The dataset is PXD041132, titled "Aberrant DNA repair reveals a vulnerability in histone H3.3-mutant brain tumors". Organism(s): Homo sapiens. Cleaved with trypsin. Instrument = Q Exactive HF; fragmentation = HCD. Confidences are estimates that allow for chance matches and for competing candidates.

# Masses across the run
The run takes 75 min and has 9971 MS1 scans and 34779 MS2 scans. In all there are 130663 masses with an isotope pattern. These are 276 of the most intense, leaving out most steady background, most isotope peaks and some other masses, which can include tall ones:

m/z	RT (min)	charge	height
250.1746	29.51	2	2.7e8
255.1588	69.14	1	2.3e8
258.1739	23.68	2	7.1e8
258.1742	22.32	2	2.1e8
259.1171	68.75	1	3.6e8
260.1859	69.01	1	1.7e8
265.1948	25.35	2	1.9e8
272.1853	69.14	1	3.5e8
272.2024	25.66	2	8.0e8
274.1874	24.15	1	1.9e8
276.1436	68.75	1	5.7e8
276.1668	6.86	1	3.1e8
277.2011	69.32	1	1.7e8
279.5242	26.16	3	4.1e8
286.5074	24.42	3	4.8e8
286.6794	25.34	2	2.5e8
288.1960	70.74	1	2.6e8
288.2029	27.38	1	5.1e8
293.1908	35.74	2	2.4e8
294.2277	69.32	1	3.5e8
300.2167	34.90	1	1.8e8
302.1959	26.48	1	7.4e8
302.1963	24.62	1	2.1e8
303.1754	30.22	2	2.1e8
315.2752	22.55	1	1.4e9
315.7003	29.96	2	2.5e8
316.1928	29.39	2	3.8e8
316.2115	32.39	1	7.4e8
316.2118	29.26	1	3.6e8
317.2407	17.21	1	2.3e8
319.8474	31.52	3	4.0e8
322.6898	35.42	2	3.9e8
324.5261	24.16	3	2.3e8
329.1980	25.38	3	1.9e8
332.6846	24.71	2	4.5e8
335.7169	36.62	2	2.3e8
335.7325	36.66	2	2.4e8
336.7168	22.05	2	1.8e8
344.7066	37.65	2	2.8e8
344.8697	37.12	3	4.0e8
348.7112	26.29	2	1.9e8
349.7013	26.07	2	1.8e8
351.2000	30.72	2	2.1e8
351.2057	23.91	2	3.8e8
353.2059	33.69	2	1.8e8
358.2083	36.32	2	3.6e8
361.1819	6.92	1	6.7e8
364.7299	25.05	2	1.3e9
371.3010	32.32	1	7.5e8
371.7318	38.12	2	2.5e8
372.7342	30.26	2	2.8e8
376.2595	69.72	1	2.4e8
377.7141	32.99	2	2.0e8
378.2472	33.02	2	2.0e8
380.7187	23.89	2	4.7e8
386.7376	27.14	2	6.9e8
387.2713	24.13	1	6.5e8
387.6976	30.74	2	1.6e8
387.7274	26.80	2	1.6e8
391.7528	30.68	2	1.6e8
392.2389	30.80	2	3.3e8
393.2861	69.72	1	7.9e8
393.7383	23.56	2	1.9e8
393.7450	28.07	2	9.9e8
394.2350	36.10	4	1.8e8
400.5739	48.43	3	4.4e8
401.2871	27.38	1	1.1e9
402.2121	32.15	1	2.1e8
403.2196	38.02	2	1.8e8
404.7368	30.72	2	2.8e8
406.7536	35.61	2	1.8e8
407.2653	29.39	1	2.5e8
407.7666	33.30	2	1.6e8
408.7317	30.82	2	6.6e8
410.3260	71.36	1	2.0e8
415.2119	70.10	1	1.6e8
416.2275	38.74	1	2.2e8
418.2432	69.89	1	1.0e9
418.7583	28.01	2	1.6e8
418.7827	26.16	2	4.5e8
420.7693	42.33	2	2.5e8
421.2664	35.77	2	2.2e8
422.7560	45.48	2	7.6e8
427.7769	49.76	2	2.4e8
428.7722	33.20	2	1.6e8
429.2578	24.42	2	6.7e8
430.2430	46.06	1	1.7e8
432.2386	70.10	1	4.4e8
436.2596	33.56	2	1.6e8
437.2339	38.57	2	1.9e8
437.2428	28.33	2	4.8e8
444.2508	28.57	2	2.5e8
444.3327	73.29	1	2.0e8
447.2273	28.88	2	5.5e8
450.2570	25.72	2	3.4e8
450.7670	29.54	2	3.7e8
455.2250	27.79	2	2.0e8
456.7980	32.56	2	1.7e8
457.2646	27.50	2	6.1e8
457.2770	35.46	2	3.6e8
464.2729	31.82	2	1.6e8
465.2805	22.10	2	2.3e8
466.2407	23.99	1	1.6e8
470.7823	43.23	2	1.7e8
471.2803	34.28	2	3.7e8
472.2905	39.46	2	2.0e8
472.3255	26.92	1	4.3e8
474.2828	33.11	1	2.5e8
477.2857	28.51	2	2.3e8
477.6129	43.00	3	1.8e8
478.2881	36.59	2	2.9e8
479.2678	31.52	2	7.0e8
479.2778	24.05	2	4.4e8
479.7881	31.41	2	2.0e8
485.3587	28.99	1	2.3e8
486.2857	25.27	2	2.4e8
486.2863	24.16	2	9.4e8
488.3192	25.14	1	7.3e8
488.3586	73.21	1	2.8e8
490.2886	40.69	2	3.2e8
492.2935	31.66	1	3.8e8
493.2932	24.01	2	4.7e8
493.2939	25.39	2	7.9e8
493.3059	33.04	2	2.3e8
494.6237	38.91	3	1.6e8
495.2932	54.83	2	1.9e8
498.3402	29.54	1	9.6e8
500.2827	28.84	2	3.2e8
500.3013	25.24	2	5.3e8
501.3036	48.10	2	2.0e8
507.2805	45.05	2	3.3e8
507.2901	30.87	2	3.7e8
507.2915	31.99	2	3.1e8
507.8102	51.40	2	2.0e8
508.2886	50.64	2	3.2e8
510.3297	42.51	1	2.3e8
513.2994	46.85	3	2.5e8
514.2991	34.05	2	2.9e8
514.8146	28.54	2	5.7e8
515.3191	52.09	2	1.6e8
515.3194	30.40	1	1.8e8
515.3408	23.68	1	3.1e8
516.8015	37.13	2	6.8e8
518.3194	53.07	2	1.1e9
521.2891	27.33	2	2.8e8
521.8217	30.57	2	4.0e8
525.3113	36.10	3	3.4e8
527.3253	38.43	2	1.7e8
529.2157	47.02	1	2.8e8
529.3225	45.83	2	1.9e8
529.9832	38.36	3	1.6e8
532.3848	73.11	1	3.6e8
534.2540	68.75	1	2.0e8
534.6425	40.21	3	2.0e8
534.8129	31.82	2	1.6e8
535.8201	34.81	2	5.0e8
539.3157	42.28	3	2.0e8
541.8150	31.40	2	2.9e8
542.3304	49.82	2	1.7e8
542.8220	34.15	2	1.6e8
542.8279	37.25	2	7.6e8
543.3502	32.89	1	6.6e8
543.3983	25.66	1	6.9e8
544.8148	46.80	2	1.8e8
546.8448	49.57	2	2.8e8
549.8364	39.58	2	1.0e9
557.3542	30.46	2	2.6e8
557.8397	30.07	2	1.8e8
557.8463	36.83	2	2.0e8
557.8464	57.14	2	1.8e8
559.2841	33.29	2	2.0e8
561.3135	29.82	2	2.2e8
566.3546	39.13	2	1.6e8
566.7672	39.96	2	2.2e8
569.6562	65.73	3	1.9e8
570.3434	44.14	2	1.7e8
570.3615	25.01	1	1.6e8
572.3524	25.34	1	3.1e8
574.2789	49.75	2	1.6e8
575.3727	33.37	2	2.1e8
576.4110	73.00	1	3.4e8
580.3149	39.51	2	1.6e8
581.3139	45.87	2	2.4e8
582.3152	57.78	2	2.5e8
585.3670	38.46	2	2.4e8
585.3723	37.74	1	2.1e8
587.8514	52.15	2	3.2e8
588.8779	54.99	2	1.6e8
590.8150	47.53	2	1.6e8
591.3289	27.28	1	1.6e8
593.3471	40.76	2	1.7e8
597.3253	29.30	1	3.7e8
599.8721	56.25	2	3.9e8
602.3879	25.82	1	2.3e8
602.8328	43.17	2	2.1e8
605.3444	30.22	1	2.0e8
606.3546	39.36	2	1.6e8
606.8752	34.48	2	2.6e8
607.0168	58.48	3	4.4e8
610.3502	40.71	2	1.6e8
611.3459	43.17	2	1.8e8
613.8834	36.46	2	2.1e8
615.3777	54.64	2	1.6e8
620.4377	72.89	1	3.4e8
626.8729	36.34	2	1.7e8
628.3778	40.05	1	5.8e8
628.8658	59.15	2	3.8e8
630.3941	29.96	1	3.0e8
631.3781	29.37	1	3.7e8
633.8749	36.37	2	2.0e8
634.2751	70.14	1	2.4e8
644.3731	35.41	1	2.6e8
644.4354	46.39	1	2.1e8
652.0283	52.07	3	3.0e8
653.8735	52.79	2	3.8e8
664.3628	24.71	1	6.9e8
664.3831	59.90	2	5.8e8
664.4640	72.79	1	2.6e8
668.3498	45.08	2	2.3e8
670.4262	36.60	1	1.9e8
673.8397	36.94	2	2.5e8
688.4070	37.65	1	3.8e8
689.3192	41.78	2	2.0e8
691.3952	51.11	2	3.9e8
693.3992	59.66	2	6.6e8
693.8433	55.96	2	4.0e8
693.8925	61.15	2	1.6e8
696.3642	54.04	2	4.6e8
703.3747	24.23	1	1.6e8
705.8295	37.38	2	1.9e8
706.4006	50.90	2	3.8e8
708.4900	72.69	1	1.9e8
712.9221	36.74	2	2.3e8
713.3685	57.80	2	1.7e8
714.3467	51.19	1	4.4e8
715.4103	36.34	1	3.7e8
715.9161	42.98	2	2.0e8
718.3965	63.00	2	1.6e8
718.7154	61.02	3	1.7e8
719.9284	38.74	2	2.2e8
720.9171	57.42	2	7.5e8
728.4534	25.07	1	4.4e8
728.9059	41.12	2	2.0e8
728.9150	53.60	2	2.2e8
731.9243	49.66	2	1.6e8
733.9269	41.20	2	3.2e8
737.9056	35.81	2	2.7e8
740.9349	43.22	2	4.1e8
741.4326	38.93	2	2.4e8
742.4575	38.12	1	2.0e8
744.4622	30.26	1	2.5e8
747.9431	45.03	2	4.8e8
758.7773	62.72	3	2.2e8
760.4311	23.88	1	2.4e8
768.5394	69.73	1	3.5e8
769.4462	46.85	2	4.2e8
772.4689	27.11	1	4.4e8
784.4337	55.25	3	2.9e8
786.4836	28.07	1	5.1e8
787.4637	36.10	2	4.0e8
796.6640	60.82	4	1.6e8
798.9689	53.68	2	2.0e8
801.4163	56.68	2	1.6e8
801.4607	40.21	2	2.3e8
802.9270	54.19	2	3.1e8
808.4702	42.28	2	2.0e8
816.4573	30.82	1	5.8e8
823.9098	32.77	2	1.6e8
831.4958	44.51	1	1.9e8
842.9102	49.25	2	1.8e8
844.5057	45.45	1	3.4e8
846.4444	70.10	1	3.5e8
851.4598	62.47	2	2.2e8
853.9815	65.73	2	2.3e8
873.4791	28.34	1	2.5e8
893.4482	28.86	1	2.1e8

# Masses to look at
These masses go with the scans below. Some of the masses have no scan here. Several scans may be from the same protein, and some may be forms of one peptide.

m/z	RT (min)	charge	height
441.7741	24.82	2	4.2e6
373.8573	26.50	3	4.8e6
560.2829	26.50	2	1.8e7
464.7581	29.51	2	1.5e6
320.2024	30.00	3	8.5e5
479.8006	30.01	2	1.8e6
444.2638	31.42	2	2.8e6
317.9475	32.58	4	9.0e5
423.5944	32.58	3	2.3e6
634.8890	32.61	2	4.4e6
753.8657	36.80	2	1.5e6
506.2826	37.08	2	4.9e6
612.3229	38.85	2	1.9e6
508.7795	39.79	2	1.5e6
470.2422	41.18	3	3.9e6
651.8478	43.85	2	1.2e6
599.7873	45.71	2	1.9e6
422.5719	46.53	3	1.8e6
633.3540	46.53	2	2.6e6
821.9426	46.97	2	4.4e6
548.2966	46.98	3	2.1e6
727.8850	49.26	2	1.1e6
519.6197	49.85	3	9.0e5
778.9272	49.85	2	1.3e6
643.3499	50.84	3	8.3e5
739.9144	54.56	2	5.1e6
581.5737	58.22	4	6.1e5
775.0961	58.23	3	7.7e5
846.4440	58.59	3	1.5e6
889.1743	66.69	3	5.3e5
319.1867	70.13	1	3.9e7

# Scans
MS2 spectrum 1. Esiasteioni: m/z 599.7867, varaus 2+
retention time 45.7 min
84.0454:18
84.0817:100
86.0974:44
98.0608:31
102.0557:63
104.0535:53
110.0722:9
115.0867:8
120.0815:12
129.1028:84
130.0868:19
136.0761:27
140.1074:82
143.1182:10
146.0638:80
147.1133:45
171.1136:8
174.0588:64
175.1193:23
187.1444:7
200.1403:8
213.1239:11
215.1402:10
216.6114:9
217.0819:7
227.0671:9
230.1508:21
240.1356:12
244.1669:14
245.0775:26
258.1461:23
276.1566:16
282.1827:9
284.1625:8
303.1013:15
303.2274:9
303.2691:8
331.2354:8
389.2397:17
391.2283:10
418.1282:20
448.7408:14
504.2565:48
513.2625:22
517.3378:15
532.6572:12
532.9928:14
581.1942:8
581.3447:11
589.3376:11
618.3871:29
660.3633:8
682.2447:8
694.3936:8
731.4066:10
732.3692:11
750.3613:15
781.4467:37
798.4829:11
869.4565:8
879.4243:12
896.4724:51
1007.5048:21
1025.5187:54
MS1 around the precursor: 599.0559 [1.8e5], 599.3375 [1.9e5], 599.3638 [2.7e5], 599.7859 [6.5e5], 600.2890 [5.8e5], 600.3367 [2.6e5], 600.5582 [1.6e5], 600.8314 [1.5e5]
Assignment: (+42.01)-MEDYTKIEK [0.99]
Source protein: Cyclin-dependent kinase 1 (CDK1, P06493)
Fragment ions: 147.1133 [y1+]; 276.1566 [y2+]; 389.2397 [y3+]; 517.3378 [y4+]; 618.3871 [y5+]; 781.4467 [y6+]; 391.2283 [y6++]; 896.4724 [y7+]; 448.7408 [y7++]; 1025.5187 [y8+]; 513.2625 [y8++]; 174.0588 [b1+]; 303.1013 [b2+]; 418.1282 [b3+]; 581.1942 [b4+]; 682.2447 [b5+]; 129.1028 [y1-H2O+]; 130.0868 [y1-NH3+]; 258.1461 [y2-H2O+]; 1007.5048 [y8-H2O+]; 504.2565 [y8-H2O++]; 146.0638 [a1+]; 217.0819 [internal ED-CO]; 227.0671 [internal ED-H2O]; 230.1508 [internal TK]; 245.0775 [internal ED]; 84.0454 [imm E-H2O]; 84.0817 [imm K-NH3]; 86.0974 [imm L/I]; 102.0557 [imm E]; 104.0535 [imm M]; 136.0761 [imm Y]

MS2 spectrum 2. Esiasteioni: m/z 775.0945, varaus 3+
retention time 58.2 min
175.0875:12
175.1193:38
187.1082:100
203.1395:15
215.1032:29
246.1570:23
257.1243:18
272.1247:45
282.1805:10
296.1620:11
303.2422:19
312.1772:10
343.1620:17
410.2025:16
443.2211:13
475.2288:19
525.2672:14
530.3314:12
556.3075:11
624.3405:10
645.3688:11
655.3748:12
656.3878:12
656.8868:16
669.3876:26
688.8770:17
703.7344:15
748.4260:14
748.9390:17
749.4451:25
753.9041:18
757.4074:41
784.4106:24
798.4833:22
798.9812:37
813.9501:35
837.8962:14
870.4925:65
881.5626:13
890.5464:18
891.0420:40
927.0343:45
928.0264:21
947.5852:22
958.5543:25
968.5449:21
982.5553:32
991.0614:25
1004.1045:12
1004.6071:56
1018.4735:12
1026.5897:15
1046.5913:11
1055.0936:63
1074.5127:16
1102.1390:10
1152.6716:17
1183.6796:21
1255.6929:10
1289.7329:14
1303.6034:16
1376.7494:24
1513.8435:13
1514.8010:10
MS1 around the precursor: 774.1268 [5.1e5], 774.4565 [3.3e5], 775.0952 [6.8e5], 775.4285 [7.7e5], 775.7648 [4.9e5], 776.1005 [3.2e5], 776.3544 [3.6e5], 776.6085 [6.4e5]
Assignment: DVGAQILLHSHK(+56.03)K(+56.03)DILMHR [0.90]
Source protein: Cytosolic non-specific dipeptidase (CNDP2, Q96KP4)
Fragment ions: 175.1193 [y1+]; 312.1772 [y2+]; 443.2211 [y3+]; 556.3075 [y4+]; 669.3876 [y5+]; 784.4106 [y6+]; 968.5449 [y7+]; 645.3688 [y9++]; 1376.7494 [y10+]; 688.8770 [y10++]; 757.4074 [y11++]; 813.9501 [y12++]; 870.4925 [y13++]; 927.0343 [y14++]; 991.0614 [y15++]; 1026.5897 [y16++]; 1055.0936 [y17++]; 703.7344 [y17+++]; 215.1032 [b2+]; 272.1247 [b3+]; 343.1620 [b4+]; 982.5553 [y15-NH3++]; 1046.5913 [y17-NH3++]; 187.1082 [a2+]; 257.1243 [internal GAQ]

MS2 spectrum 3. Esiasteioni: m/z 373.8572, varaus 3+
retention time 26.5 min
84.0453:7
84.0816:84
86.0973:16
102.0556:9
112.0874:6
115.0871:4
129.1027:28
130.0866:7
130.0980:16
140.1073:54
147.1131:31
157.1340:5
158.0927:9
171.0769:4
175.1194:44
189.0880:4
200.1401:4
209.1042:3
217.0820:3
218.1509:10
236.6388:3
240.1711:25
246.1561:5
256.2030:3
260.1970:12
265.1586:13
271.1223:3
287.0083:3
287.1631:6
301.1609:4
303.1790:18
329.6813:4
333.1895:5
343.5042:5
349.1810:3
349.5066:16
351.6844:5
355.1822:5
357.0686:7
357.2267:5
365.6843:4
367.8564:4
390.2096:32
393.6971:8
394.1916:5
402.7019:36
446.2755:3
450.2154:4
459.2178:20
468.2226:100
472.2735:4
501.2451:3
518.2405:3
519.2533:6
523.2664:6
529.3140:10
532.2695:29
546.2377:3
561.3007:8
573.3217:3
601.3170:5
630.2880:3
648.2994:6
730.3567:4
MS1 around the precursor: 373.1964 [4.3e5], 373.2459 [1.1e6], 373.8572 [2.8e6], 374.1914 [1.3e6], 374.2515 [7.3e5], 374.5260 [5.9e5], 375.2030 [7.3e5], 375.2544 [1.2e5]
Assignment: K(+56.03)MREESGAR [0.70]; alternatively (+56.03)-KMREESGAR [0.20]
Source protein: Poly(rC)-binding protein 2 (PCBP2, Q15366) (or a close relative)
Fragment ions for the leading candidate: 175.1194 [y1+]; 246.1561 [y2+]; 303.1790 [y3+]; 390.2096 [y4+]; 519.2533 [y5+]; 648.2994 [y6+]; 402.7019 [y7++]; 468.2226 [y8++]; 472.2735 [b3+]; 236.6388 [b3++]; 601.3170 [b4+]; 301.1609 [b4++]; 730.3567 [b5+]; 365.6843 [b5++]; 158.0927 [y1-NH3+]; 501.2451 [y5-H2O+]; 630.2880 [y6-H2O+]; 393.6971 [y7-H2O++]; 394.1916 [y7-NH3++]; 459.2178 [y8-H2O++]; 157.1340 [a1+]; 573.3217 [a4+]; 367.8564 [precursor-H2O+++]; 189.0880 [internal ES-CO]; 217.0820 [internal ES]; 546.2377 [internal MREE]; 84.0453 [imm E-H2O]; 102.0556 [imm E]; 112.0874 [imm R-NH3]

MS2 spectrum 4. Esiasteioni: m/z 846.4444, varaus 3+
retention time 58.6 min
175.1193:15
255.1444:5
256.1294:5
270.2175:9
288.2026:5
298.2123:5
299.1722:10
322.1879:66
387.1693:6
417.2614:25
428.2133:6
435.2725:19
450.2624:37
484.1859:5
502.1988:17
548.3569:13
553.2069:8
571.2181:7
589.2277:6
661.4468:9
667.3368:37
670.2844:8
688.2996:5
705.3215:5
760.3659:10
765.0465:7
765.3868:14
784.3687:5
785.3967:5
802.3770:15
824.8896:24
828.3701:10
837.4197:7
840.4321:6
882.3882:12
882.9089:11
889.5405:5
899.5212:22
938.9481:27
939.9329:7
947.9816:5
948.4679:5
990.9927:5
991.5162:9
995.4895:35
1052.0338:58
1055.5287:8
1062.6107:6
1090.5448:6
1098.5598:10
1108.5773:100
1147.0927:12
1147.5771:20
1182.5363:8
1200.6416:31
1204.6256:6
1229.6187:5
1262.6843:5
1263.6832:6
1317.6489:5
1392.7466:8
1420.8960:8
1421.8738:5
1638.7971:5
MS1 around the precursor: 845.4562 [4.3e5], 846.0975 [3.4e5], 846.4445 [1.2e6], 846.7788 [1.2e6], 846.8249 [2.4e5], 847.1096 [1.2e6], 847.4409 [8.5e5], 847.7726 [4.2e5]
Assignment: HK(+56.03)IIILDEADSMTDGAQQALRR [0.90]
Source protein: Replication factor C subunit 2 (RFC2, P35250)
Fragment ions: 175.1193 [y1+]; 899.5212 [y8+]; 450.2624 [y8++]; 667.3368 [y12++]; 760.3659 [y14++]; 824.8896 [y15++]; 938.9481 [y17++]; 995.4895 [y18++]; 1052.0338 [y19++]; 1108.5773 [y20++]; 1200.6416 [y21++]; 322.1879 [b2+]; 435.2725 [b3+]; 548.3569 [b4+]; 661.4468 [b5+]; 889.5405 [b7+]; 1638.7971 [b14+]; 1098.5598 [y10-NH3+]; 1229.6187 [y11-NH3+]; 417.2614 [b3-H2O+]; 840.4321 [precursor-H2O+++]; 270.2175 [internal K(+56.03)I-CO]; 298.2123 [internal K(+56.03)I]

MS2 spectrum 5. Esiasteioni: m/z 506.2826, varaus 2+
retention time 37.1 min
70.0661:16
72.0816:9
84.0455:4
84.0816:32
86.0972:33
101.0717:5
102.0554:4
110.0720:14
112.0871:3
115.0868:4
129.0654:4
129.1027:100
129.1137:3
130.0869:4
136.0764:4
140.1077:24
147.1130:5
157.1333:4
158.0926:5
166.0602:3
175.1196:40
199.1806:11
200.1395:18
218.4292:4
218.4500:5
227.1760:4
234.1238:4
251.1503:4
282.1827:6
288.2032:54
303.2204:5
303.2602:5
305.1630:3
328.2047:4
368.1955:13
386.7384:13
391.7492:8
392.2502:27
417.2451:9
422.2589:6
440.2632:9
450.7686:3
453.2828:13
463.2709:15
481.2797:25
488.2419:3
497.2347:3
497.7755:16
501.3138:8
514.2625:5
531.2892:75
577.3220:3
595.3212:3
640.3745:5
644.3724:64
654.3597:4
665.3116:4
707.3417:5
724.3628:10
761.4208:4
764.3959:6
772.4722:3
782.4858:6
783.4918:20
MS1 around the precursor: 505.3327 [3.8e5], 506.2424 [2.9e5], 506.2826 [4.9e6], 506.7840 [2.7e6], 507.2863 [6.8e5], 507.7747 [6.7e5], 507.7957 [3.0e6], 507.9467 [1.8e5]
Assignment: (-17.03)-QGAKINEIR [0.99]
Source protein: Poly(rC)-binding protein 2 (PCBP2, Q15366)
Fragment ions: 175.1196 [y1+]; 288.2032 [y2+]; 417.2451 [y3+]; 531.2892 [y4+]; 644.3724 [y5+]; 772.4722 [y6+]; 386.7384 [y6++]; 422.2589 [y7++]; 450.7686 [y8++]; 368.1955 [b4+]; 481.2797 [b5+]; 595.3212 [b6+]; 724.3628 [b7+]; 158.0926 [y1-NH3+]; 514.2625 [y4-NH3+]; 463.2709 [b5-H2O+]; 707.3417 [b7-NH3+]; 84.0455 [a1+]; 453.2828 [a5+]; 497.7755 [precursor-NH3++]; 129.0654 [internal GA]; 200.1395 [internal AK]; 84.0816 [imm K-NH3]; 86.0972 [imm L/I]; 101.0717 [imm Q]; 102.0554 [imm E]; 112.0871 [imm R-NH3]; 129.1137 [imm R]

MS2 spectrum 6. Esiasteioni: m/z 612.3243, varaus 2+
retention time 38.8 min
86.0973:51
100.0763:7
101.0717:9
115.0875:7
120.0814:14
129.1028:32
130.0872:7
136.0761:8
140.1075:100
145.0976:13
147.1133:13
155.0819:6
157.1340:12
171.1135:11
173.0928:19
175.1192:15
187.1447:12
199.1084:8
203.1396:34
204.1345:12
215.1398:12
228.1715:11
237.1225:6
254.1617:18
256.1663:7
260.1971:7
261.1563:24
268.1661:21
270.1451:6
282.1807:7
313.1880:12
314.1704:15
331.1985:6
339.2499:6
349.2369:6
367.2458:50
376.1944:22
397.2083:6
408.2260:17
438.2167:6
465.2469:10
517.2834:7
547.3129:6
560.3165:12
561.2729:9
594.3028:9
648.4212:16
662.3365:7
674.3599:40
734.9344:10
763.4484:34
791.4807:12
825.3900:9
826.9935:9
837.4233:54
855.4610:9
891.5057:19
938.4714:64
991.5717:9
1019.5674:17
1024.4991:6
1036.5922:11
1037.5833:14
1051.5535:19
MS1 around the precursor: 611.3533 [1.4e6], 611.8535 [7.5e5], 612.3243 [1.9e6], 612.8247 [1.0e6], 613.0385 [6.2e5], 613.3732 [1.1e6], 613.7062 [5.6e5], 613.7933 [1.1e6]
Assignment: ATLTYNK(+56.03)GGSR [0.90]
Source protein: UAP56-interacting factor (FYTTD1, Q96QD9)
Fragment ions: 175.1192 [y1+]; 376.1944 [y4+]; 560.3165 [y5+]; 674.3599 [y6+]; 837.4233 [y7+]; 938.4714 [y8+]; 1051.5535 [y9+]; 173.0928 [b2+]; 155.0819 [b2-H2O+]; 268.1661 [b3-H2O+]; 145.0976 [a2+]; 86.0973 [imm L/I]; 136.0761 [imm Y]

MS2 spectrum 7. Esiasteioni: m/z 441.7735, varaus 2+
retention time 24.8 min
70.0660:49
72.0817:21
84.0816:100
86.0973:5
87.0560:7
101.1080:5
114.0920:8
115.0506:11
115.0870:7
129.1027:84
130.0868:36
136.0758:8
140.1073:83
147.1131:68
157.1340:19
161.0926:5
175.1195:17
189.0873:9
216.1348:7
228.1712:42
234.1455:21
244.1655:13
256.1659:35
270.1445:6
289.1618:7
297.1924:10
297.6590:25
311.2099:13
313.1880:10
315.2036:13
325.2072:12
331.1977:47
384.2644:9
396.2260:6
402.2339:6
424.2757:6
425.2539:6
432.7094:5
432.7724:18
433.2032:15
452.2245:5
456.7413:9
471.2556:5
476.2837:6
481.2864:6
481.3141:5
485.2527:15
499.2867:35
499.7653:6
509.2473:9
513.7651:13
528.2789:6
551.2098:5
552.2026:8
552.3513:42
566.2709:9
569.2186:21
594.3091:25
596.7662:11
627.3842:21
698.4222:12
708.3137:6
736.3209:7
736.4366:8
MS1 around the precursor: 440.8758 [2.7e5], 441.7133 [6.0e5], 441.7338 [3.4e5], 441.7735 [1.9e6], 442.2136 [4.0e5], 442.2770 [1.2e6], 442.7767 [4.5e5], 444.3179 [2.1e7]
Assignment: none found

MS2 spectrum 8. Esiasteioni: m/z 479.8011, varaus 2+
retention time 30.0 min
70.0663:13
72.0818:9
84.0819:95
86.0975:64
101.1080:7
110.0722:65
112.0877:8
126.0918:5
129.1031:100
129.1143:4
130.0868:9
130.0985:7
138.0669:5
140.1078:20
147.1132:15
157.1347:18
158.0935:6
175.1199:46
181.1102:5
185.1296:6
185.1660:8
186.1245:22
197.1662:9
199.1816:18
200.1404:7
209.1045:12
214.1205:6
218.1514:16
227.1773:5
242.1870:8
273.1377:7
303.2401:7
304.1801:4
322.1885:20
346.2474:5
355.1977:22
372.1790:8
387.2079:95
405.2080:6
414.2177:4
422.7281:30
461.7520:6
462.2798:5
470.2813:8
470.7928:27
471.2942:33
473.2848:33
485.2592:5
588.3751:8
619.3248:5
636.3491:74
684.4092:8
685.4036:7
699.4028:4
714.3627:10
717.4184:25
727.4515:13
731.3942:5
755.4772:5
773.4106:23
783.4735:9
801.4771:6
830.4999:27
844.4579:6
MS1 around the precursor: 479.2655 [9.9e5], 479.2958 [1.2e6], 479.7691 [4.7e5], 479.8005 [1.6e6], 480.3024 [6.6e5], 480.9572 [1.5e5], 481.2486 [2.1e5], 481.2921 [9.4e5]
Assignment: KLEELKAK [0.99]
Source protein: Translation machinery-associated protein 7 (TMA7, Q9Y2S6) (or a close relative)
Fragment ions: 147.1132 [y1+]; 218.1514 [y2+]; 346.2474 [y3+]; 588.3751 [y5+]; 717.4184 [y6+]; 830.4999 [y7+]; 242.1870 [b2+]; 129.1031 [y1-H2O+]; 130.0868 [y1-NH3+]; 200.1404 [y2-H2O+]; 699.4028 [y6-H2O+]; 101.1080 [a1+]; 470.7928 [precursor-H2O++]; 471.2942 [precursor-NH3++]; 372.1790 [internal LEE]; 84.0819 [imm K-NH3]; 86.0975 [imm L/I]

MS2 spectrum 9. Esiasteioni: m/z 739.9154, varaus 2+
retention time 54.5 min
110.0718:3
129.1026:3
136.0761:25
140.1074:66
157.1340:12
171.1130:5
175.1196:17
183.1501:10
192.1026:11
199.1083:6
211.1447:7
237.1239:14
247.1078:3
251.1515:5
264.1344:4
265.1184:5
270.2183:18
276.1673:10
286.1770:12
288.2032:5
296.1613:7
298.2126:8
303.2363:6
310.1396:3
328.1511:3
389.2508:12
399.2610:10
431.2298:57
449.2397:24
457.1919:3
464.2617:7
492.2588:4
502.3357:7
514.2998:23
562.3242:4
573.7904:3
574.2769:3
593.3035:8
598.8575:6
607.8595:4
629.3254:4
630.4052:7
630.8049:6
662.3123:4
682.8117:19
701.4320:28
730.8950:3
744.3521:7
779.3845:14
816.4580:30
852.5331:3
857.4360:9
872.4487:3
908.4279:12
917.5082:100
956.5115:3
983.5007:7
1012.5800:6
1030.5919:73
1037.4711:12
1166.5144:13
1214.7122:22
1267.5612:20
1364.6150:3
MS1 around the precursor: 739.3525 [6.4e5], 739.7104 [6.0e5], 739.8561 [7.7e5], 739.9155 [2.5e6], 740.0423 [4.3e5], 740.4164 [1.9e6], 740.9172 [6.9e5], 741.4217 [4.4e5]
Assignment: YTK(+56.03)LTDAQILTR [0.90]
Source protein: Replication factor C subunit 2 (RFC2, P35250)
Fragment ions: 175.1196 [y1+]; 276.1673 [y2+]; 389.2508 [y3+]; 502.3357 [y4+]; 701.4320 [y6+]; 816.4580 [y7+]; 917.5082 [y8+]; 1030.5919 [y9+]; 1214.7122 [y10+]; 607.8595 [y10++]; 265.1184 [b2+]; 449.2397 [b3+]; 562.3242 [b4+]; 1012.5800 [y9-H2O+]; 598.8575 [y10-H2O++]; 247.1078 [b2-H2O+]; 431.2298 [b3-H2O+]; 237.1239 [a2+]; 270.2183 [internal K(+56.03)L-CO]; 286.1770 [internal TK(+56.03)]; 298.2126 [internal K(+56.03)L]; 399.2610 [internal TK(+56.03)L]; 136.0761 [imm Y]

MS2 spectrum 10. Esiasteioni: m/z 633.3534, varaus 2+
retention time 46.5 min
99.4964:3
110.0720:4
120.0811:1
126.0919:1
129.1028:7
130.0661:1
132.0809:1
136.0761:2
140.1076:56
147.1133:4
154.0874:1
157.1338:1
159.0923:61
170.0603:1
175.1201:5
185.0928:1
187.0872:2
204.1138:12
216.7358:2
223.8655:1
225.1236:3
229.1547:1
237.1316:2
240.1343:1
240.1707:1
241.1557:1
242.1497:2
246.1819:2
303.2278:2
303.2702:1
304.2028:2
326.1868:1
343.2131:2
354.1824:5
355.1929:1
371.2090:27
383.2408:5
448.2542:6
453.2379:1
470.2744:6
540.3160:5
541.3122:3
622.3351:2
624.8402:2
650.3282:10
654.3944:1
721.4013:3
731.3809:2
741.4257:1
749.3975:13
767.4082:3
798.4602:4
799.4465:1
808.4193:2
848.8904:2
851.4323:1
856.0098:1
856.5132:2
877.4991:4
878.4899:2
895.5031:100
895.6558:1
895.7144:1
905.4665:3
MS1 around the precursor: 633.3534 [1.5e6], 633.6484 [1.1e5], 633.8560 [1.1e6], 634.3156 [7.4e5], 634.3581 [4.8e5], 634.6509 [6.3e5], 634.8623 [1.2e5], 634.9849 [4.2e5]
Assignment: WK(+56.03)PGSLASHVK [0.90]
Source protein: Cyclin-dependent kinase 1 (CDK1, P06493)
Fragment ions: 147.1133 [y1+]; 246.1819 [y2+]; 383.2408 [y3+]; 470.2744 [y4+]; 541.3122 [y5+]; 654.3944 [y6+]; 741.4257 [y7+]; 895.5031 [y9+]; 448.2542 [y9++]; 540.3160 [y10++]; 371.2090 [b2+]; 129.1028 [y1-H2O+]; 229.1547 [y2-NH3+]; 877.4991 [y9-H2O+]; 354.1824 [b2-NH3+]; 343.2131 [a2+]; 624.8402 [precursor-NH3++]; 110.0720 [imm H]; 159.0923 [imm W]

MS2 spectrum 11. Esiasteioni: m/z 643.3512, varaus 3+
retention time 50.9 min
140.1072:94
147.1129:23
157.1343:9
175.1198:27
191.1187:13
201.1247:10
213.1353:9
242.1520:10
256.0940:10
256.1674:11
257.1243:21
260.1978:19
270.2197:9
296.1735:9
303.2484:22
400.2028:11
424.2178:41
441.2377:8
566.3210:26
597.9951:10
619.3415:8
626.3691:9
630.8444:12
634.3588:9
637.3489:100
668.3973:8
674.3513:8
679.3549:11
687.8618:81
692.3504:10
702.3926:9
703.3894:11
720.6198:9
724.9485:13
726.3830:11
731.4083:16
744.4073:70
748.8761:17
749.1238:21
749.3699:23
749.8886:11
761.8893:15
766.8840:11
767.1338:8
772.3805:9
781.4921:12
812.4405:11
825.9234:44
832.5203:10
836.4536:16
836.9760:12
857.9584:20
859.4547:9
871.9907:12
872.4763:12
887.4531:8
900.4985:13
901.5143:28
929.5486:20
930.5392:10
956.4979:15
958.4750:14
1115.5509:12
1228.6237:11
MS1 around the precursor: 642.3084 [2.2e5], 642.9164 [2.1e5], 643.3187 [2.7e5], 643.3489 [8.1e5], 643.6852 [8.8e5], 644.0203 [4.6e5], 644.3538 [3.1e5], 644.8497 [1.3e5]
Assignment: QGAK(+56.03)INEIRQMSGAQIK [0.90]
Source protein: Poly(rC)-binding protein 2 (PCBP2, Q15366)
Fragment ions: 147.1129 [y1+]; 260.1978 [y2+]; 566.3210 [y10++]; 630.8444 [y11++]; 687.8618 [y12++]; 744.4073 [y13++]; 836.4536 [y14++]; 871.9907 [y15++]; 900.4985 [y16++]; 257.1243 [b3+]; 441.2377 [b4+]; 679.3549 [y12-NH3++]; 424.2178 [b4-NH3+]; 726.3830 [b13-H2O++]; 761.8893 [b14-H2O++]; 825.9234 [b15-H2O++]; 637.3489 [precursor-H2O+++]; 242.1520 [internal QI]; 256.1674 [internal AK(+56.03)]

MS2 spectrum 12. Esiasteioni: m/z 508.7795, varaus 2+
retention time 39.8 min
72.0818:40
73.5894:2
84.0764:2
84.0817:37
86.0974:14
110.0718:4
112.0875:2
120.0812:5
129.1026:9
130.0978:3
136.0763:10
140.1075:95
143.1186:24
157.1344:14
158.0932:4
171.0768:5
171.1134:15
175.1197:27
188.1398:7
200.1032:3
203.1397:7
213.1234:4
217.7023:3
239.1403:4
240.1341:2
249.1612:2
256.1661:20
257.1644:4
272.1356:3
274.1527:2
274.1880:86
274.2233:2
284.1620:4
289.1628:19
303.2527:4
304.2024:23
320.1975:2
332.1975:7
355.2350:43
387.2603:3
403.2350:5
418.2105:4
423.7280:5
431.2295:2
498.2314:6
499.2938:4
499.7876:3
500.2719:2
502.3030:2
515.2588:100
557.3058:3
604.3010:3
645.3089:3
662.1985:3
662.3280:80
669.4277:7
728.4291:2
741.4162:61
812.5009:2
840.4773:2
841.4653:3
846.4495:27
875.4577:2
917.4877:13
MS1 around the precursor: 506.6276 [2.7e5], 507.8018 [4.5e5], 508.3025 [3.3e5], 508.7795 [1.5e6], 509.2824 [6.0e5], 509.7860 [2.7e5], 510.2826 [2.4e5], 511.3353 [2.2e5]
Assignment: VAK(+56.03)FPENR [0.90]
Source protein: Tyrosine-protein phosphatase non-receptor type 2 (PTPN2, P17706)
Fragment ions: 175.1197 [y1+]; 289.1628 [y2+]; 418.2105 [y3+]; 515.2588 [y4+]; 662.3280 [y5+]; 846.4495 [y6+]; 423.7280 [y6++]; 917.4877 [y7+]; 171.1134 [b2+]; 355.2350 [b3+]; 502.3030 [b4+]; 158.0932 [y1-NH3+]; 272.1356 [y2-NH3+]; 498.2314 [y4-NH3+]; 143.1186 [a2+]; 500.2719 [precursor-NH3++]; 256.1661 [internal AK(+56.03)]; 304.2024 [internal K(+56.03)F-CO]; 332.1975 [internal K(+56.03)F]; 403.2350 [internal AK(+56.03)F]; 72.0818 [imm V]; 112.0875 [imm R-NH3]; 120.0812 [imm F]

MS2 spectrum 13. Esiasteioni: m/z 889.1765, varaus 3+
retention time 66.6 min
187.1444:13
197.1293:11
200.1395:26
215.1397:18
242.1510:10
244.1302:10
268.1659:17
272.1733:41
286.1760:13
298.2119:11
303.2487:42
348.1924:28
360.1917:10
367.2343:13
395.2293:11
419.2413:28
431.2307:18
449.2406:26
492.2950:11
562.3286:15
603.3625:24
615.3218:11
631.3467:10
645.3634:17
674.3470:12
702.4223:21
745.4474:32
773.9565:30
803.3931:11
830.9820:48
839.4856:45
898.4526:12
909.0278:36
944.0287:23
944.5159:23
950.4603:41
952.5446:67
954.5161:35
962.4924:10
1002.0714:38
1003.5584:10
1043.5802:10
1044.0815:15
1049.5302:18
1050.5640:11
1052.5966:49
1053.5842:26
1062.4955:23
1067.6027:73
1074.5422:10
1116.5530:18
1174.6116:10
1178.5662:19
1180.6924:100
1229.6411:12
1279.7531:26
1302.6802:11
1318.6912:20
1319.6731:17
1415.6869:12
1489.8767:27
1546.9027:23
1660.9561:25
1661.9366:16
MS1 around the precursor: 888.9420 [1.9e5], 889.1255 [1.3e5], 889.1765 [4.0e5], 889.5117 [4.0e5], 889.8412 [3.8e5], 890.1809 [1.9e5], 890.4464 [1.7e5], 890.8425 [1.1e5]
Assignment: LTYK(+56.03)TVSGVNGPLVILDHVK(+56.03)FPR [0.90]
Source protein: V-type proton ATPase subunit B, brain isoform (ATP6V1B2, P21281)
Fragment ions: 272.1733 [y2+]; 419.2413 [y3+]; 603.3625 [y4+]; 702.4223 [y5+]; 839.4856 [y6+]; 954.5161 [y7+]; 1067.6027 [y8+]; 1180.6924 [y9+]; 1279.7531 [y10+]; 1489.8767 [y12+]; 745.4474 [y12++]; 1546.9027 [y13+]; 773.9565 [y13++]; 1660.9561 [y14+]; 830.9820 [y14++]; 909.0278 [y16++]; 952.5446 [y17++]; 1002.0714 [y18++]; 1052.5966 [y19++]; 215.1397 [b2+]; 562.3286 [b4+]; 1050.5640 [y8-NH3+]; 944.0287 [y17-NH3++]; 1043.5802 [y19-H2O++]; 1044.0815 [y19-NH3++]; 197.1293 [b2-H2O+]; 360.1917 [b3-H2O+]; 645.3634 [b5-H2O+]; 187.1444 [a2+]; 244.1302 [internal VSG]; 268.1659 [internal GPL]; 286.1760 [internal K(+56.03)T]; 348.1924 [internal YK(+56.03)]; 367.2343 [internal GPLV]; 431.2307 [internal TYK(+56.03)-H2O]; 449.2406 [internal TYK(+56.03)]

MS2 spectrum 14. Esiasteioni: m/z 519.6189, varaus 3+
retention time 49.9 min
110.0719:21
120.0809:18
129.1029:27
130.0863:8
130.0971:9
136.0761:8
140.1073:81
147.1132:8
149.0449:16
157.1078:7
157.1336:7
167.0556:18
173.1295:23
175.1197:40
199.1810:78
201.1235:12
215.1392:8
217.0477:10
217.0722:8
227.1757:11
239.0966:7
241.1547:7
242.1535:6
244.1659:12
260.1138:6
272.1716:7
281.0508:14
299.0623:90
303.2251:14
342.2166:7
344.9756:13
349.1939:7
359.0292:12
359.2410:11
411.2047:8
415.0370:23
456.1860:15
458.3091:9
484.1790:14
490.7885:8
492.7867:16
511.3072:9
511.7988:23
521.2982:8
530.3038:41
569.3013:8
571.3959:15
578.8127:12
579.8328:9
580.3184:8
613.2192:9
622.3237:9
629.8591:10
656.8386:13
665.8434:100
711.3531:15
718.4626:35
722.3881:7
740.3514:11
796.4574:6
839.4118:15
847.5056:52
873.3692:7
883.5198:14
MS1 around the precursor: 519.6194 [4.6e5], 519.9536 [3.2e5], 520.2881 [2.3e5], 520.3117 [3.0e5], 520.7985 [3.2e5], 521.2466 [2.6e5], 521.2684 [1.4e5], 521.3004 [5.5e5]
Assignment: LISSDGHEFIVK(+56.03)R [0.90]
Source protein: Elongin-C (ELOC, Q15369)
Fragment ions: 175.1197 [y1+]; 359.2410 [y2+]; 458.3091 [y3+]; 571.3959 [y4+]; 718.4626 [y5+]; 847.5056 [y6+]; 492.7867 [y7++]; 521.2982 [y8++]; 578.8127 [y9++]; 622.3237 [y10++]; 665.8434 [y11++]; 722.3881 [y12++]; 227.1757 [b2+]; 157.1078 [y1-H2O+]; 342.2166 [y2-NH3+]; 656.8386 [y11-H2O++]; 199.1810 [a2+]; 110.0719 [imm H]; 120.0809 [imm F]

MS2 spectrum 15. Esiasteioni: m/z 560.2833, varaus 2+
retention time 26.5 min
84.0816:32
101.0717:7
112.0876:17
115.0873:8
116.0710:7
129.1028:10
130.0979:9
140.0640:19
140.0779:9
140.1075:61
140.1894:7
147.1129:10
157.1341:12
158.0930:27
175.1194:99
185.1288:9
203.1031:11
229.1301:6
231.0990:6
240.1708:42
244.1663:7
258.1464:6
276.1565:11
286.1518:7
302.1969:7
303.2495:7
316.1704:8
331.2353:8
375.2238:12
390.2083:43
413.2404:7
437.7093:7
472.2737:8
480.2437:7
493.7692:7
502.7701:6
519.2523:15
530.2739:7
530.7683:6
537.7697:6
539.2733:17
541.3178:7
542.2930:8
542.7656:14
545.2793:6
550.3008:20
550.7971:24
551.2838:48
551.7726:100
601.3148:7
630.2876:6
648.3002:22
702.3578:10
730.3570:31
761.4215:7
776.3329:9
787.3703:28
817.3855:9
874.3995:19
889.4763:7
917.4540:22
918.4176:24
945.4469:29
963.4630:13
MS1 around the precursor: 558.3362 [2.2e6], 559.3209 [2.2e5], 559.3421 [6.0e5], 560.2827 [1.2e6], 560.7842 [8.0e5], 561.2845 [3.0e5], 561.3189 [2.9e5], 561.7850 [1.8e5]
Assignment: K(+56.03)MREESGAR [0.75]; alternatively (+56.03)-KMREESGAR [0.15]
Source protein: Poly(rC)-binding protein 2 (PCBP2, Q15366) (or a close relative)
Fragment ions for the leading candidate: 175.1194 [y1+]; 390.2083 [y4+]; 519.2523 [y5+]; 648.3002 [y6+]; 316.1704 [b2+]; 472.2737 [b3+]; 601.3148 [b4+]; 730.3570 [b5+]; 817.3855 [b6+]; 874.3995 [b7+]; 437.7093 [b7++]; 945.4469 [b8+]; 158.0930 [y1-NH3+]; 229.1301 [y2-NH3+]; 286.1518 [y3-NH3+]; 630.2876 [y6-H2O+]; 787.3703 [y7-NH3+]; 918.4176 [y8-NH3+]; 157.1341 [a1+]; 702.3578 [a5+]; 917.4540 [a8+]; 551.2838 [precursor-H2O++]; 551.7726 [precursor-NH3++]; 112.0876 [imm R-NH3]

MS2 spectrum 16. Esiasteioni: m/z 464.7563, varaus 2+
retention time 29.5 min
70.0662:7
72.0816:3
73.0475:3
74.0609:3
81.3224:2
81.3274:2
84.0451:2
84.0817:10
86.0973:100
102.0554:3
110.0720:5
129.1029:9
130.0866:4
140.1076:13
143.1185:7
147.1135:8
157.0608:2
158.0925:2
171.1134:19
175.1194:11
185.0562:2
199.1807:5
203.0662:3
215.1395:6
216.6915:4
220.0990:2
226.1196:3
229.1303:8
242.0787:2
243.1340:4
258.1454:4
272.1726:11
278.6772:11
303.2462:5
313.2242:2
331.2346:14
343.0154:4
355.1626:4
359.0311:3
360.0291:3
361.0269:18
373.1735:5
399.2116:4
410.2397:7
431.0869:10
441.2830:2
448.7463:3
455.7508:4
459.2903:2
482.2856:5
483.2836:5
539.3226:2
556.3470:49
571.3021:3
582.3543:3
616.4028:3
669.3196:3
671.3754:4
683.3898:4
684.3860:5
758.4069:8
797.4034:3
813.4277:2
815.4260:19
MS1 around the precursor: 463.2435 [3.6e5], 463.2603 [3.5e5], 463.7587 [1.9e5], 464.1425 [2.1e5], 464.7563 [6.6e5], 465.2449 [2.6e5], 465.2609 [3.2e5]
Assignment: LGSDPQK(+56.03)K [0.90]
Source protein: Cytosolic non-specific dipeptidase (CNDP2, Q96KP4)
Fragment ions: 147.1135 [y1+]; 331.2346 [y2+]; 459.2903 [y3+]; 556.3470 [y4+]; 278.6772 [y4++]; 671.3754 [y5+]; 758.4069 [y6+]; 815.4260 [y7+]; 171.1134 [b2+]; 258.1454 [b3+]; 373.1735 [b4+]; 129.1029 [y1-H2O+]; 130.0866 [y1-NH3+]; 313.2242 [y2-H2O+]; 441.2830 [y3-H2O+]; 539.3226 [y4-NH3+]; 399.2116 [y7-H2O++]; 355.1626 [b4-H2O+]; 143.1185 [a2+]; 455.7508 [precursor-H2O++]; 185.0562 [internal SD-H2O]; 203.0662 [internal SD]; 226.1196 [internal PQ]; 410.2397 [internal PQK(+56.03)]; 70.0662 [imm P]; 84.0451 [imm Q-NH3]; 84.0817 [imm K-NH3]; 86.0973 [imm L/I]

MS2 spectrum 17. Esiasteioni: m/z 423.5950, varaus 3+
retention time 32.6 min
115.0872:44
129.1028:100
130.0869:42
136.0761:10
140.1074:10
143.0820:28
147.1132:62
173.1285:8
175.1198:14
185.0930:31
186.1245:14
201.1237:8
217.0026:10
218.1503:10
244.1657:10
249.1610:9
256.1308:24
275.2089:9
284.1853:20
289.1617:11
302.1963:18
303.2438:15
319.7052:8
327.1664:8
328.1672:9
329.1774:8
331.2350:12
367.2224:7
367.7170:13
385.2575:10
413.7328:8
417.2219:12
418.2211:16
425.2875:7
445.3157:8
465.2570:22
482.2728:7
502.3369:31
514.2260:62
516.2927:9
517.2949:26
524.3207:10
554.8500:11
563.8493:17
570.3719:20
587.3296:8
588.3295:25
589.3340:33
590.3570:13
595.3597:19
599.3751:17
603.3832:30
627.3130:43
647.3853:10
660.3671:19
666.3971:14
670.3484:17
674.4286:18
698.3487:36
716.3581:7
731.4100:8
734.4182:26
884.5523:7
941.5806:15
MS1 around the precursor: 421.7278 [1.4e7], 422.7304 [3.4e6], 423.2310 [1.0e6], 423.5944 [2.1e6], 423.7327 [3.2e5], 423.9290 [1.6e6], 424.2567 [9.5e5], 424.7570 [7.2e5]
Assignment: AAGKGPLATGGIKK [0.99]
Source protein: Translation machinery-associated protein 7 (TMA7, Q9Y2S6)
Fragment ions: 147.1132 [y1+]; 275.2089 [y2+]; 445.3157 [y4+]; 502.3369 [y5+]; 603.3832 [y6+]; 302.1963 [y6++]; 674.4286 [y7+]; 884.5523 [y9+]; 941.5806 [y10+]; 563.8493 [y12++]; 599.3751 [y13++]; 143.0820 [b2+]; 482.2728 [b6+]; 595.3597 [b7+]; 666.3971 [b8+]; 129.1028 [y1-H2O+]; 130.0869 [y1-NH3+]; 554.8500 [y12-H2O++]; 115.0872 [a2+]

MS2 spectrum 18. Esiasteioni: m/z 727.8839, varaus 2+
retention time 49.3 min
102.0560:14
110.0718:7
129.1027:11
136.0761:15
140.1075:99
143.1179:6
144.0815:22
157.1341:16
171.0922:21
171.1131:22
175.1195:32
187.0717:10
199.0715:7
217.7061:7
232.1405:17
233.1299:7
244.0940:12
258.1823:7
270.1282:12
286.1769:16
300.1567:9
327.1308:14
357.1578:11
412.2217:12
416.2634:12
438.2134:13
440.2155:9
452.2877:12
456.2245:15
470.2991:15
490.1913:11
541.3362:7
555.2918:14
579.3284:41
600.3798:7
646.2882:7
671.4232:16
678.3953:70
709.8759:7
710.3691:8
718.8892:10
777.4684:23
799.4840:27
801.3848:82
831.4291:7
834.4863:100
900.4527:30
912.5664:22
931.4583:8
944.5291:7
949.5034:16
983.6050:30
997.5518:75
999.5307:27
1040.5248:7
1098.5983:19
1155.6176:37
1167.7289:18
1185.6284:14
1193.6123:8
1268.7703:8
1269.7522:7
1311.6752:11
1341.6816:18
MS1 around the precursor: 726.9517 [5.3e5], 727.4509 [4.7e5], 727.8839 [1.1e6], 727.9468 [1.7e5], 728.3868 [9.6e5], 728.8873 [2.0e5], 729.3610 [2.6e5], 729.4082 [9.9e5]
Assignment: IGEGTYGVVYK(+56.03)GR [0.90]
Source protein: Cyclin-dependent kinase 1 (CDK1, P06493)
Fragment ions: 175.1195 [y1+]; 232.1405 [y2+]; 416.2634 [y3+]; 579.3284 [y4+]; 678.3953 [y5+]; 777.4684 [y6+]; 834.4863 [y7+]; 997.5518 [y8+]; 1098.5983 [y9+]; 1155.6176 [y10+]; 1341.6816 [y12+]; 171.1131 [b2+]; 300.1567 [b3+]; 440.2155 [b5-H2O+]; 143.1179 [a2+]; 718.8892 [precursor-H2O++]; 187.0717 [internal GE]; 244.0940 [internal GEG]; 102.0560 [imm E]; 136.0761 [imm Y]

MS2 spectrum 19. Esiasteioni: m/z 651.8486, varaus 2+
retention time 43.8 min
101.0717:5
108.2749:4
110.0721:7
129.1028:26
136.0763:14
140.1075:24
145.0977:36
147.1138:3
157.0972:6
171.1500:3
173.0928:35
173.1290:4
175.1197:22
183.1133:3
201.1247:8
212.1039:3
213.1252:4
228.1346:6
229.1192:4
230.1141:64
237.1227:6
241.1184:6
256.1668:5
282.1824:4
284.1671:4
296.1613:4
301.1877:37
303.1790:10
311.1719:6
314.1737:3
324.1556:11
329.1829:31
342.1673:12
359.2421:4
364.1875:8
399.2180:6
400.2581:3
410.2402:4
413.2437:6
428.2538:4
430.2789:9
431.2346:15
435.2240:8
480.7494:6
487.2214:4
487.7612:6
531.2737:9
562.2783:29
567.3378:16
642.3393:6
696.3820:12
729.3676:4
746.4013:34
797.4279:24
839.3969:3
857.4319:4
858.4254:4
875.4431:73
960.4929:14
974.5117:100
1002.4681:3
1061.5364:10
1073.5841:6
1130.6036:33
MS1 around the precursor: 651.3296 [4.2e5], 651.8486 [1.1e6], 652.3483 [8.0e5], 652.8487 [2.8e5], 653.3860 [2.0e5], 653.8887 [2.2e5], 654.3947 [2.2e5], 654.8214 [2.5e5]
Assignment: TAGVVEK(+56.03)MQQR [0.90]
Source protein: Surfeit locus protein 6 (SURF6, O75683)
Fragment ions: 175.1197 [y1+]; 303.1790 [y2+]; 431.2346 [y3+]; 562.2783 [y4+]; 746.4013 [y5+]; 875.4431 [y6+]; 974.5117 [y7+]; 487.7612 [y7++]; 1073.5841 [y8+]; 1130.6036 [y9+]; 173.0928 [b2+]; 230.1141 [b3+]; 329.1829 [b4+]; 428.2538 [b5+]; 729.3676 [y5-NH3+]; 857.4319 [y6-H2O+]; 858.4254 [y6-NH3+]; 212.1039 [b3-H2O+]; 311.1719 [b4-H2O+]; 410.2402 [b5-H2O+]; 145.0977 [a2+]; 301.1877 [a4+]; 400.2581 [a5+]; 129.1028 [internal GV-CO]; 157.0972 [internal GV]; 201.1247 [internal VE-CO]; 228.1346 [internal AGV]; 229.1192 [internal VE]; 256.1668 [internal GVV]; 296.1613 [internal EK(+56.03)-H2O]; 314.1737 [internal EK(+56.03)]; 413.2437 [internal VEK(+56.03)]; 101.0717 [imm Q]

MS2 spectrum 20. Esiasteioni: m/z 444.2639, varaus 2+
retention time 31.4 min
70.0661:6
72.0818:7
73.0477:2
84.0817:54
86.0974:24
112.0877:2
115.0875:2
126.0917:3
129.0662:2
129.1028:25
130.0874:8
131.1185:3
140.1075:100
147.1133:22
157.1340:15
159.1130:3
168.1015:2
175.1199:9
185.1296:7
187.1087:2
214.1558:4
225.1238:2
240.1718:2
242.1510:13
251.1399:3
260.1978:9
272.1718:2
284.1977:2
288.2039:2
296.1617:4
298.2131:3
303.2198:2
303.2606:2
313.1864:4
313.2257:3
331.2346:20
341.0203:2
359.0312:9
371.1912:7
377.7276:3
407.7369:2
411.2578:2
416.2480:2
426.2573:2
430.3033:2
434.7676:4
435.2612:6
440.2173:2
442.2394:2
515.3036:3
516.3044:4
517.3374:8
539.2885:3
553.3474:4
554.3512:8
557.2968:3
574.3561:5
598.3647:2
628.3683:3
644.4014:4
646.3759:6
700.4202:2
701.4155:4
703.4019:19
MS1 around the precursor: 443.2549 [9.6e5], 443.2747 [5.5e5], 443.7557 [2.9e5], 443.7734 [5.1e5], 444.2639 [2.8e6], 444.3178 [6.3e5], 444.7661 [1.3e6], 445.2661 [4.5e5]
Assignment: (+56.03)-KGESVK(+56.03)K [0.50]; alternatively K(+56.03)GESVK(+56.03)K [0.35]
Source protein: Poly(rC)-binding protein 2 (PCBP2, Q15366)
Fragment ions for the leading candidate: 147.1133 [y1+]; 331.2346 [y2+]; 430.3033 [y3+]; 517.3374 [y4+]; 646.3759 [y5+]; 703.4019 [y6+]; 185.1296 [b1+]; 242.1510 [b2+]; 371.1912 [b3+]; 557.2968 [b5+]; 129.1028 [y1-H2O+]; 130.0874 [y1-NH3+]; 313.2257 [y2-H2O+]; 628.3683 [y5-H2O+]; 225.1238 [b2-NH3+]; 440.2173 [b4-H2O+]; 539.2885 [b5-H2O+]; 157.1340 [a1+]; 214.1558 [a2+]; 435.2612 [precursor-H2O++]; 72.0818 [imm V]; 84.0817 [imm K-NH3]

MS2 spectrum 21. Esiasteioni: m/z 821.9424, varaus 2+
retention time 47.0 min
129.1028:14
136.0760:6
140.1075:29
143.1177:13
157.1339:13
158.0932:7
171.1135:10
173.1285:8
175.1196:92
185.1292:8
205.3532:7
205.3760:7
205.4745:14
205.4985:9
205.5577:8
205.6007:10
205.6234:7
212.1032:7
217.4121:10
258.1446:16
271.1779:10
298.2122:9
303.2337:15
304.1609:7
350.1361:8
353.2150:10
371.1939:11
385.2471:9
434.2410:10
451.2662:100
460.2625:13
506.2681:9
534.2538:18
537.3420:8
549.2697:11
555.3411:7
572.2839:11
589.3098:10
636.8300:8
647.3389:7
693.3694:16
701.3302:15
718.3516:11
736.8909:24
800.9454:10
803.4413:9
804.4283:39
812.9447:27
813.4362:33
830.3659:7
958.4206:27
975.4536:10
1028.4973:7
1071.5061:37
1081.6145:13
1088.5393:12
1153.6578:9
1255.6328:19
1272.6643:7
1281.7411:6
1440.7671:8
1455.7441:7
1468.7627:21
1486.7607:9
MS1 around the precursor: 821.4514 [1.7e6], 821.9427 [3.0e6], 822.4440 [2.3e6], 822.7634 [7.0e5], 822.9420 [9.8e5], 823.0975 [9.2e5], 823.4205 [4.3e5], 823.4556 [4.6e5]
Assignment: GISIK(+56.03)LQEEERER [0.90]
Source protein: Small ribosomal subunit protein eS17 (RPS17, P08708)
Fragment ions: 175.1196 [y1+]; 304.1609 [y2+]; 460.2625 [y3+]; 589.3098 [y4+]; 718.3516 [y5+]; 975.4536 [y7+]; 1088.5393 [y8+]; 1272.6643 [y9+]; 636.8300 [y9++]; 693.3694 [y10++]; 736.8909 [y11++]; 171.1135 [b2+]; 258.1446 [b3+]; 555.3411 [b5+]; 1468.7627 [b12+]; 158.0932 [y1-NH3+]; 572.2839 [y4-NH3+]; 701.3302 [y5-NH3+]; 830.3659 [y6-NH3+]; 958.4206 [y7-NH3+]; 1071.5061 [y8-NH3+]; 1255.6328 [y9-NH3+]; 1455.7441 [y11-NH3+]; 353.2150 [b4-H2O+]; 537.3420 [b5-H2O+]; 143.1177 [a2+]; 1440.7671 [a12+]; 812.9447 [precursor-H2O++]; 813.4362 [precursor-NH3++]; 298.2122 [internal IK(+56.03)]; 371.1939 [internal LQE]; 385.2471 [internal SIK(+56.03)]

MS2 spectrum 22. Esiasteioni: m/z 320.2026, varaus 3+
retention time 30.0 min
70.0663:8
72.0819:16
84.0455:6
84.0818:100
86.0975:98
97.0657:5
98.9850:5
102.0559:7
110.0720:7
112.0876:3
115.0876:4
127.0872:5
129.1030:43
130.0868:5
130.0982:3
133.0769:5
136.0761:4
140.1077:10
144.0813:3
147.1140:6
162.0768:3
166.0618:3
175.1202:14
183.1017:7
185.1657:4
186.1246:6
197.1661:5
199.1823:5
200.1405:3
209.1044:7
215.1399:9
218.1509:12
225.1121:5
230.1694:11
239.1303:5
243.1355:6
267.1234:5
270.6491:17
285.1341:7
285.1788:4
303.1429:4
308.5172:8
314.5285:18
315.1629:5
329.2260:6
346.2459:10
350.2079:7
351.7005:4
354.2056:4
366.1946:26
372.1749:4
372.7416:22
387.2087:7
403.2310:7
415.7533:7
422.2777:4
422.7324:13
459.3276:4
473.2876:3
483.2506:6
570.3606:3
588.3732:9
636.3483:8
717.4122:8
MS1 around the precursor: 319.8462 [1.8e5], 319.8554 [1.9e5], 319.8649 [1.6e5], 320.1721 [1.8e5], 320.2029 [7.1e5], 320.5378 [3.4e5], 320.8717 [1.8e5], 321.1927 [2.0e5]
Same neutral mass as scan 8, at another charge and at about the same time. The peaks in common include scan 8's y1+, y2+, y3+, y5+ and y6+.
Assignment: KLEELKAK [0.99]
Source protein: Translation machinery-associated protein 7 (TMA7, Q9Y2S6) (or a close relative)
Fragment ions: 147.1140 [y1+]; 218.1509 [y2+]; 346.2459 [y3+]; 459.3276 [y4+]; 230.1694 [y4++]; 588.3732 [y5+]; 717.4122 [y6+]; 415.7533 [y7++]; 129.1030 [y1-H2O+]; 130.0868 [y1-NH3+]; 200.1405 [y2-H2O+]; 570.3606 [y5-H2O+]; 350.2079 [y6-H2O++]; 354.2056 [b3-NH3+]; 483.2506 [b4-NH3+]; 314.5285 [precursor-NH3+++]; 372.1749 [internal LEE]; 84.0455 [imm E-H2O]; 84.0818 [imm K-NH3]; 86.0975 [imm L/I]; 102.0559 [imm E]

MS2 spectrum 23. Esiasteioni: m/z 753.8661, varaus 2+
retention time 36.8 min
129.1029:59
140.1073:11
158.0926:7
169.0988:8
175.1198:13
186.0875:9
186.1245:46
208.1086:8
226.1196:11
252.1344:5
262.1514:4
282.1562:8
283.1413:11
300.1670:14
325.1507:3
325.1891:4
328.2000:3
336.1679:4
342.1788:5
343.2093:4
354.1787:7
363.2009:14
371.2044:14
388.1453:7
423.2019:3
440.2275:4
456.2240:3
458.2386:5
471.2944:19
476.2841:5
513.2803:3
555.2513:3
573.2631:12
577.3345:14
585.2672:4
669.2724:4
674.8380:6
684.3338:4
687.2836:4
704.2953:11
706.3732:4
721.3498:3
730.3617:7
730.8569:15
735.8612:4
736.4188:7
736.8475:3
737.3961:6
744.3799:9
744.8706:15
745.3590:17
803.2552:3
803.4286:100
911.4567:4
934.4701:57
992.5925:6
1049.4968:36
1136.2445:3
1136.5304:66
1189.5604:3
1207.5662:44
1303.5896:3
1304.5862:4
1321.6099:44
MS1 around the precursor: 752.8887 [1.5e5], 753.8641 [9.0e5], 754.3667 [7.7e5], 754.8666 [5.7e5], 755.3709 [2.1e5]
Assignment: GKNASDMPETITSR [0.99]
Source protein: Signal peptide peptidase (HM13, Q8TCT9)
Fragment ions: 175.1198 [y1+]; 262.1514 [y2+]; 363.2009 [y3+]; 476.2841 [y4+]; 577.3345 [y5+]; 706.3732 [y6+]; 803.4286 [y7+]; 934.4701 [y8+]; 1049.4968 [y9+]; 1136.5304 [y10+]; 1207.5662 [y11+]; 1321.6099 [y12+]; 186.1245 [b2+]; 300.1670 [b3+]; 371.2044 [b4+]; 458.2386 [b5+]; 573.2631 [b6+]; 158.0926 [y1-NH3+]; 1189.5604 [y11-H2O+]; 1303.5896 [y12-H2O+]; 1304.5862 [y12-NH3+]; 169.0988 [b2-NH3+]; 282.1562 [b3-H2O+]; 283.1413 [b3-NH3+]; 354.1787 [b4-NH3+]; 440.2275 [b5-H2O+]; 555.2513 [b6-H2O+]; 687.2836 [b7-NH3+]; 343.2093 [a4+]; 745.3590 [precursor-NH3++]; 186.0875 [internal NA]; 388.1453 [internal NASD]

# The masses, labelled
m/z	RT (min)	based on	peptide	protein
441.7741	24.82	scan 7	no label	-
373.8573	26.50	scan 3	K(+56.03)MREESGAR (site uncertain)	PCBP2 (or a close relative)
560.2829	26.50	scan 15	K(+56.03)MREESGAR (site uncertain)	PCBP2 (or a close relative)
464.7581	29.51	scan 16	LGSDPQK(+56.03)K	CNDP2
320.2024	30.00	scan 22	KLEELKAK	TMA7 (or a close relative)
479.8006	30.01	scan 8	KLEELKAK	TMA7 (or a close relative)
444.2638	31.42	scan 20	(+56.03)-KGESVK(+56.03)K (site uncertain)	PCBP2
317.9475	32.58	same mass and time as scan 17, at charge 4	AAGKGPLATGGIKK	TMA7
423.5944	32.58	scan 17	AAGKGPLATGGIKK	TMA7
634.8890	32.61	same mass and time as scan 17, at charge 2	AAGKGPLATGGIKK	TMA7
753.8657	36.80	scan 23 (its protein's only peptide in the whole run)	GKNASDMPETITSR	HM13 (rests on one peptide)
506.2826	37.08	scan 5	(-17.03)-QGAKINEIR	PCBP2
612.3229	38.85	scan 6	ATLTYNK(+56.03)GGSR	FYTTD1
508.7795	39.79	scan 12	VAK(+56.03)FPENR	PTPN2
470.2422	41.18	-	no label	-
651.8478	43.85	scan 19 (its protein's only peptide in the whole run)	TAGVVEK(+56.03)MQQR	SURF6 (rests on one peptide)
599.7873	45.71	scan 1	(+42.01)-MEDYTKIEK	CDK1
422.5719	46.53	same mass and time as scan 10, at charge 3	WK(+56.03)PGSLASHVK	CDK1
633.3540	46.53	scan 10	WK(+56.03)PGSLASHVK	CDK1
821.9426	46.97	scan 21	GISIK(+56.03)LQEEERER	RPS17
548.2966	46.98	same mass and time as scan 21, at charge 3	GISIK(+56.03)LQEEERER	RPS17
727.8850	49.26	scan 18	IGEGTYGVVYK(+56.03)GR	CDK1
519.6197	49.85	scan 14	LISSDGHEFIVK(+56.03)R	ELOC
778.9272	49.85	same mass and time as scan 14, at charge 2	LISSDGHEFIVK(+56.03)R	ELOC
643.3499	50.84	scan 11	QGAK(+56.03)INEIRQMSGAQIK	PCBP2
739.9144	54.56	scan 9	YTK(+56.03)LTDAQILTR	RFC2
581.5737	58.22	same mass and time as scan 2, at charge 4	DVGAQILLHSHK(+56.03)K(+56.03)DILMHR	CNDP2
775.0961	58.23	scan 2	DVGAQILLHSHK(+56.03)K(+56.03)DILMHR	CNDP2
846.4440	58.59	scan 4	HK(+56.03)IIILDEADSMTDGAQQALRR	RFC2
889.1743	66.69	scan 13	LTYK(+56.03)TVSGVNGPLVILDHVK(+56.03)FPR	ATP6V1B2
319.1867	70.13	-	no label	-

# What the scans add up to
- Scans 1, 10 and 18: 3 peptides of Cyclin-dependent kinase 1 (CDK1, P06493). These scans cover residues 1-22 and 244-254 of its 297 residues.
- Scans 2 and 16: 2 peptides of Cytosolic non-specific dipeptidase (CNDP2, Q96KP4). These scans cover residues 85-92 and 290-308 of its 475 residues.
- Scans 3, 5, 11, 15 and 20: 4 peptides of Poly(rC)-binding protein 2 (PCBP2, Q15366). These scans cover residues 32-46 and 306-322 of its 365 residues. 1 of the peptides could also come from a close relative.
- Scans 4 and 9: 2 peptides of Replication factor C subunit 2 (RFC2, P35250). These scans cover residues 135-156 and 190-201 of its 354 residues.
- Scans 8, 17 and 22: 2 peptides of Translation machinery-associated protein 7 (TMA7, Q9Y2S6). These scans cover residues 39-60 of its 64 residues. 1 of the peptides could also come from a close relative.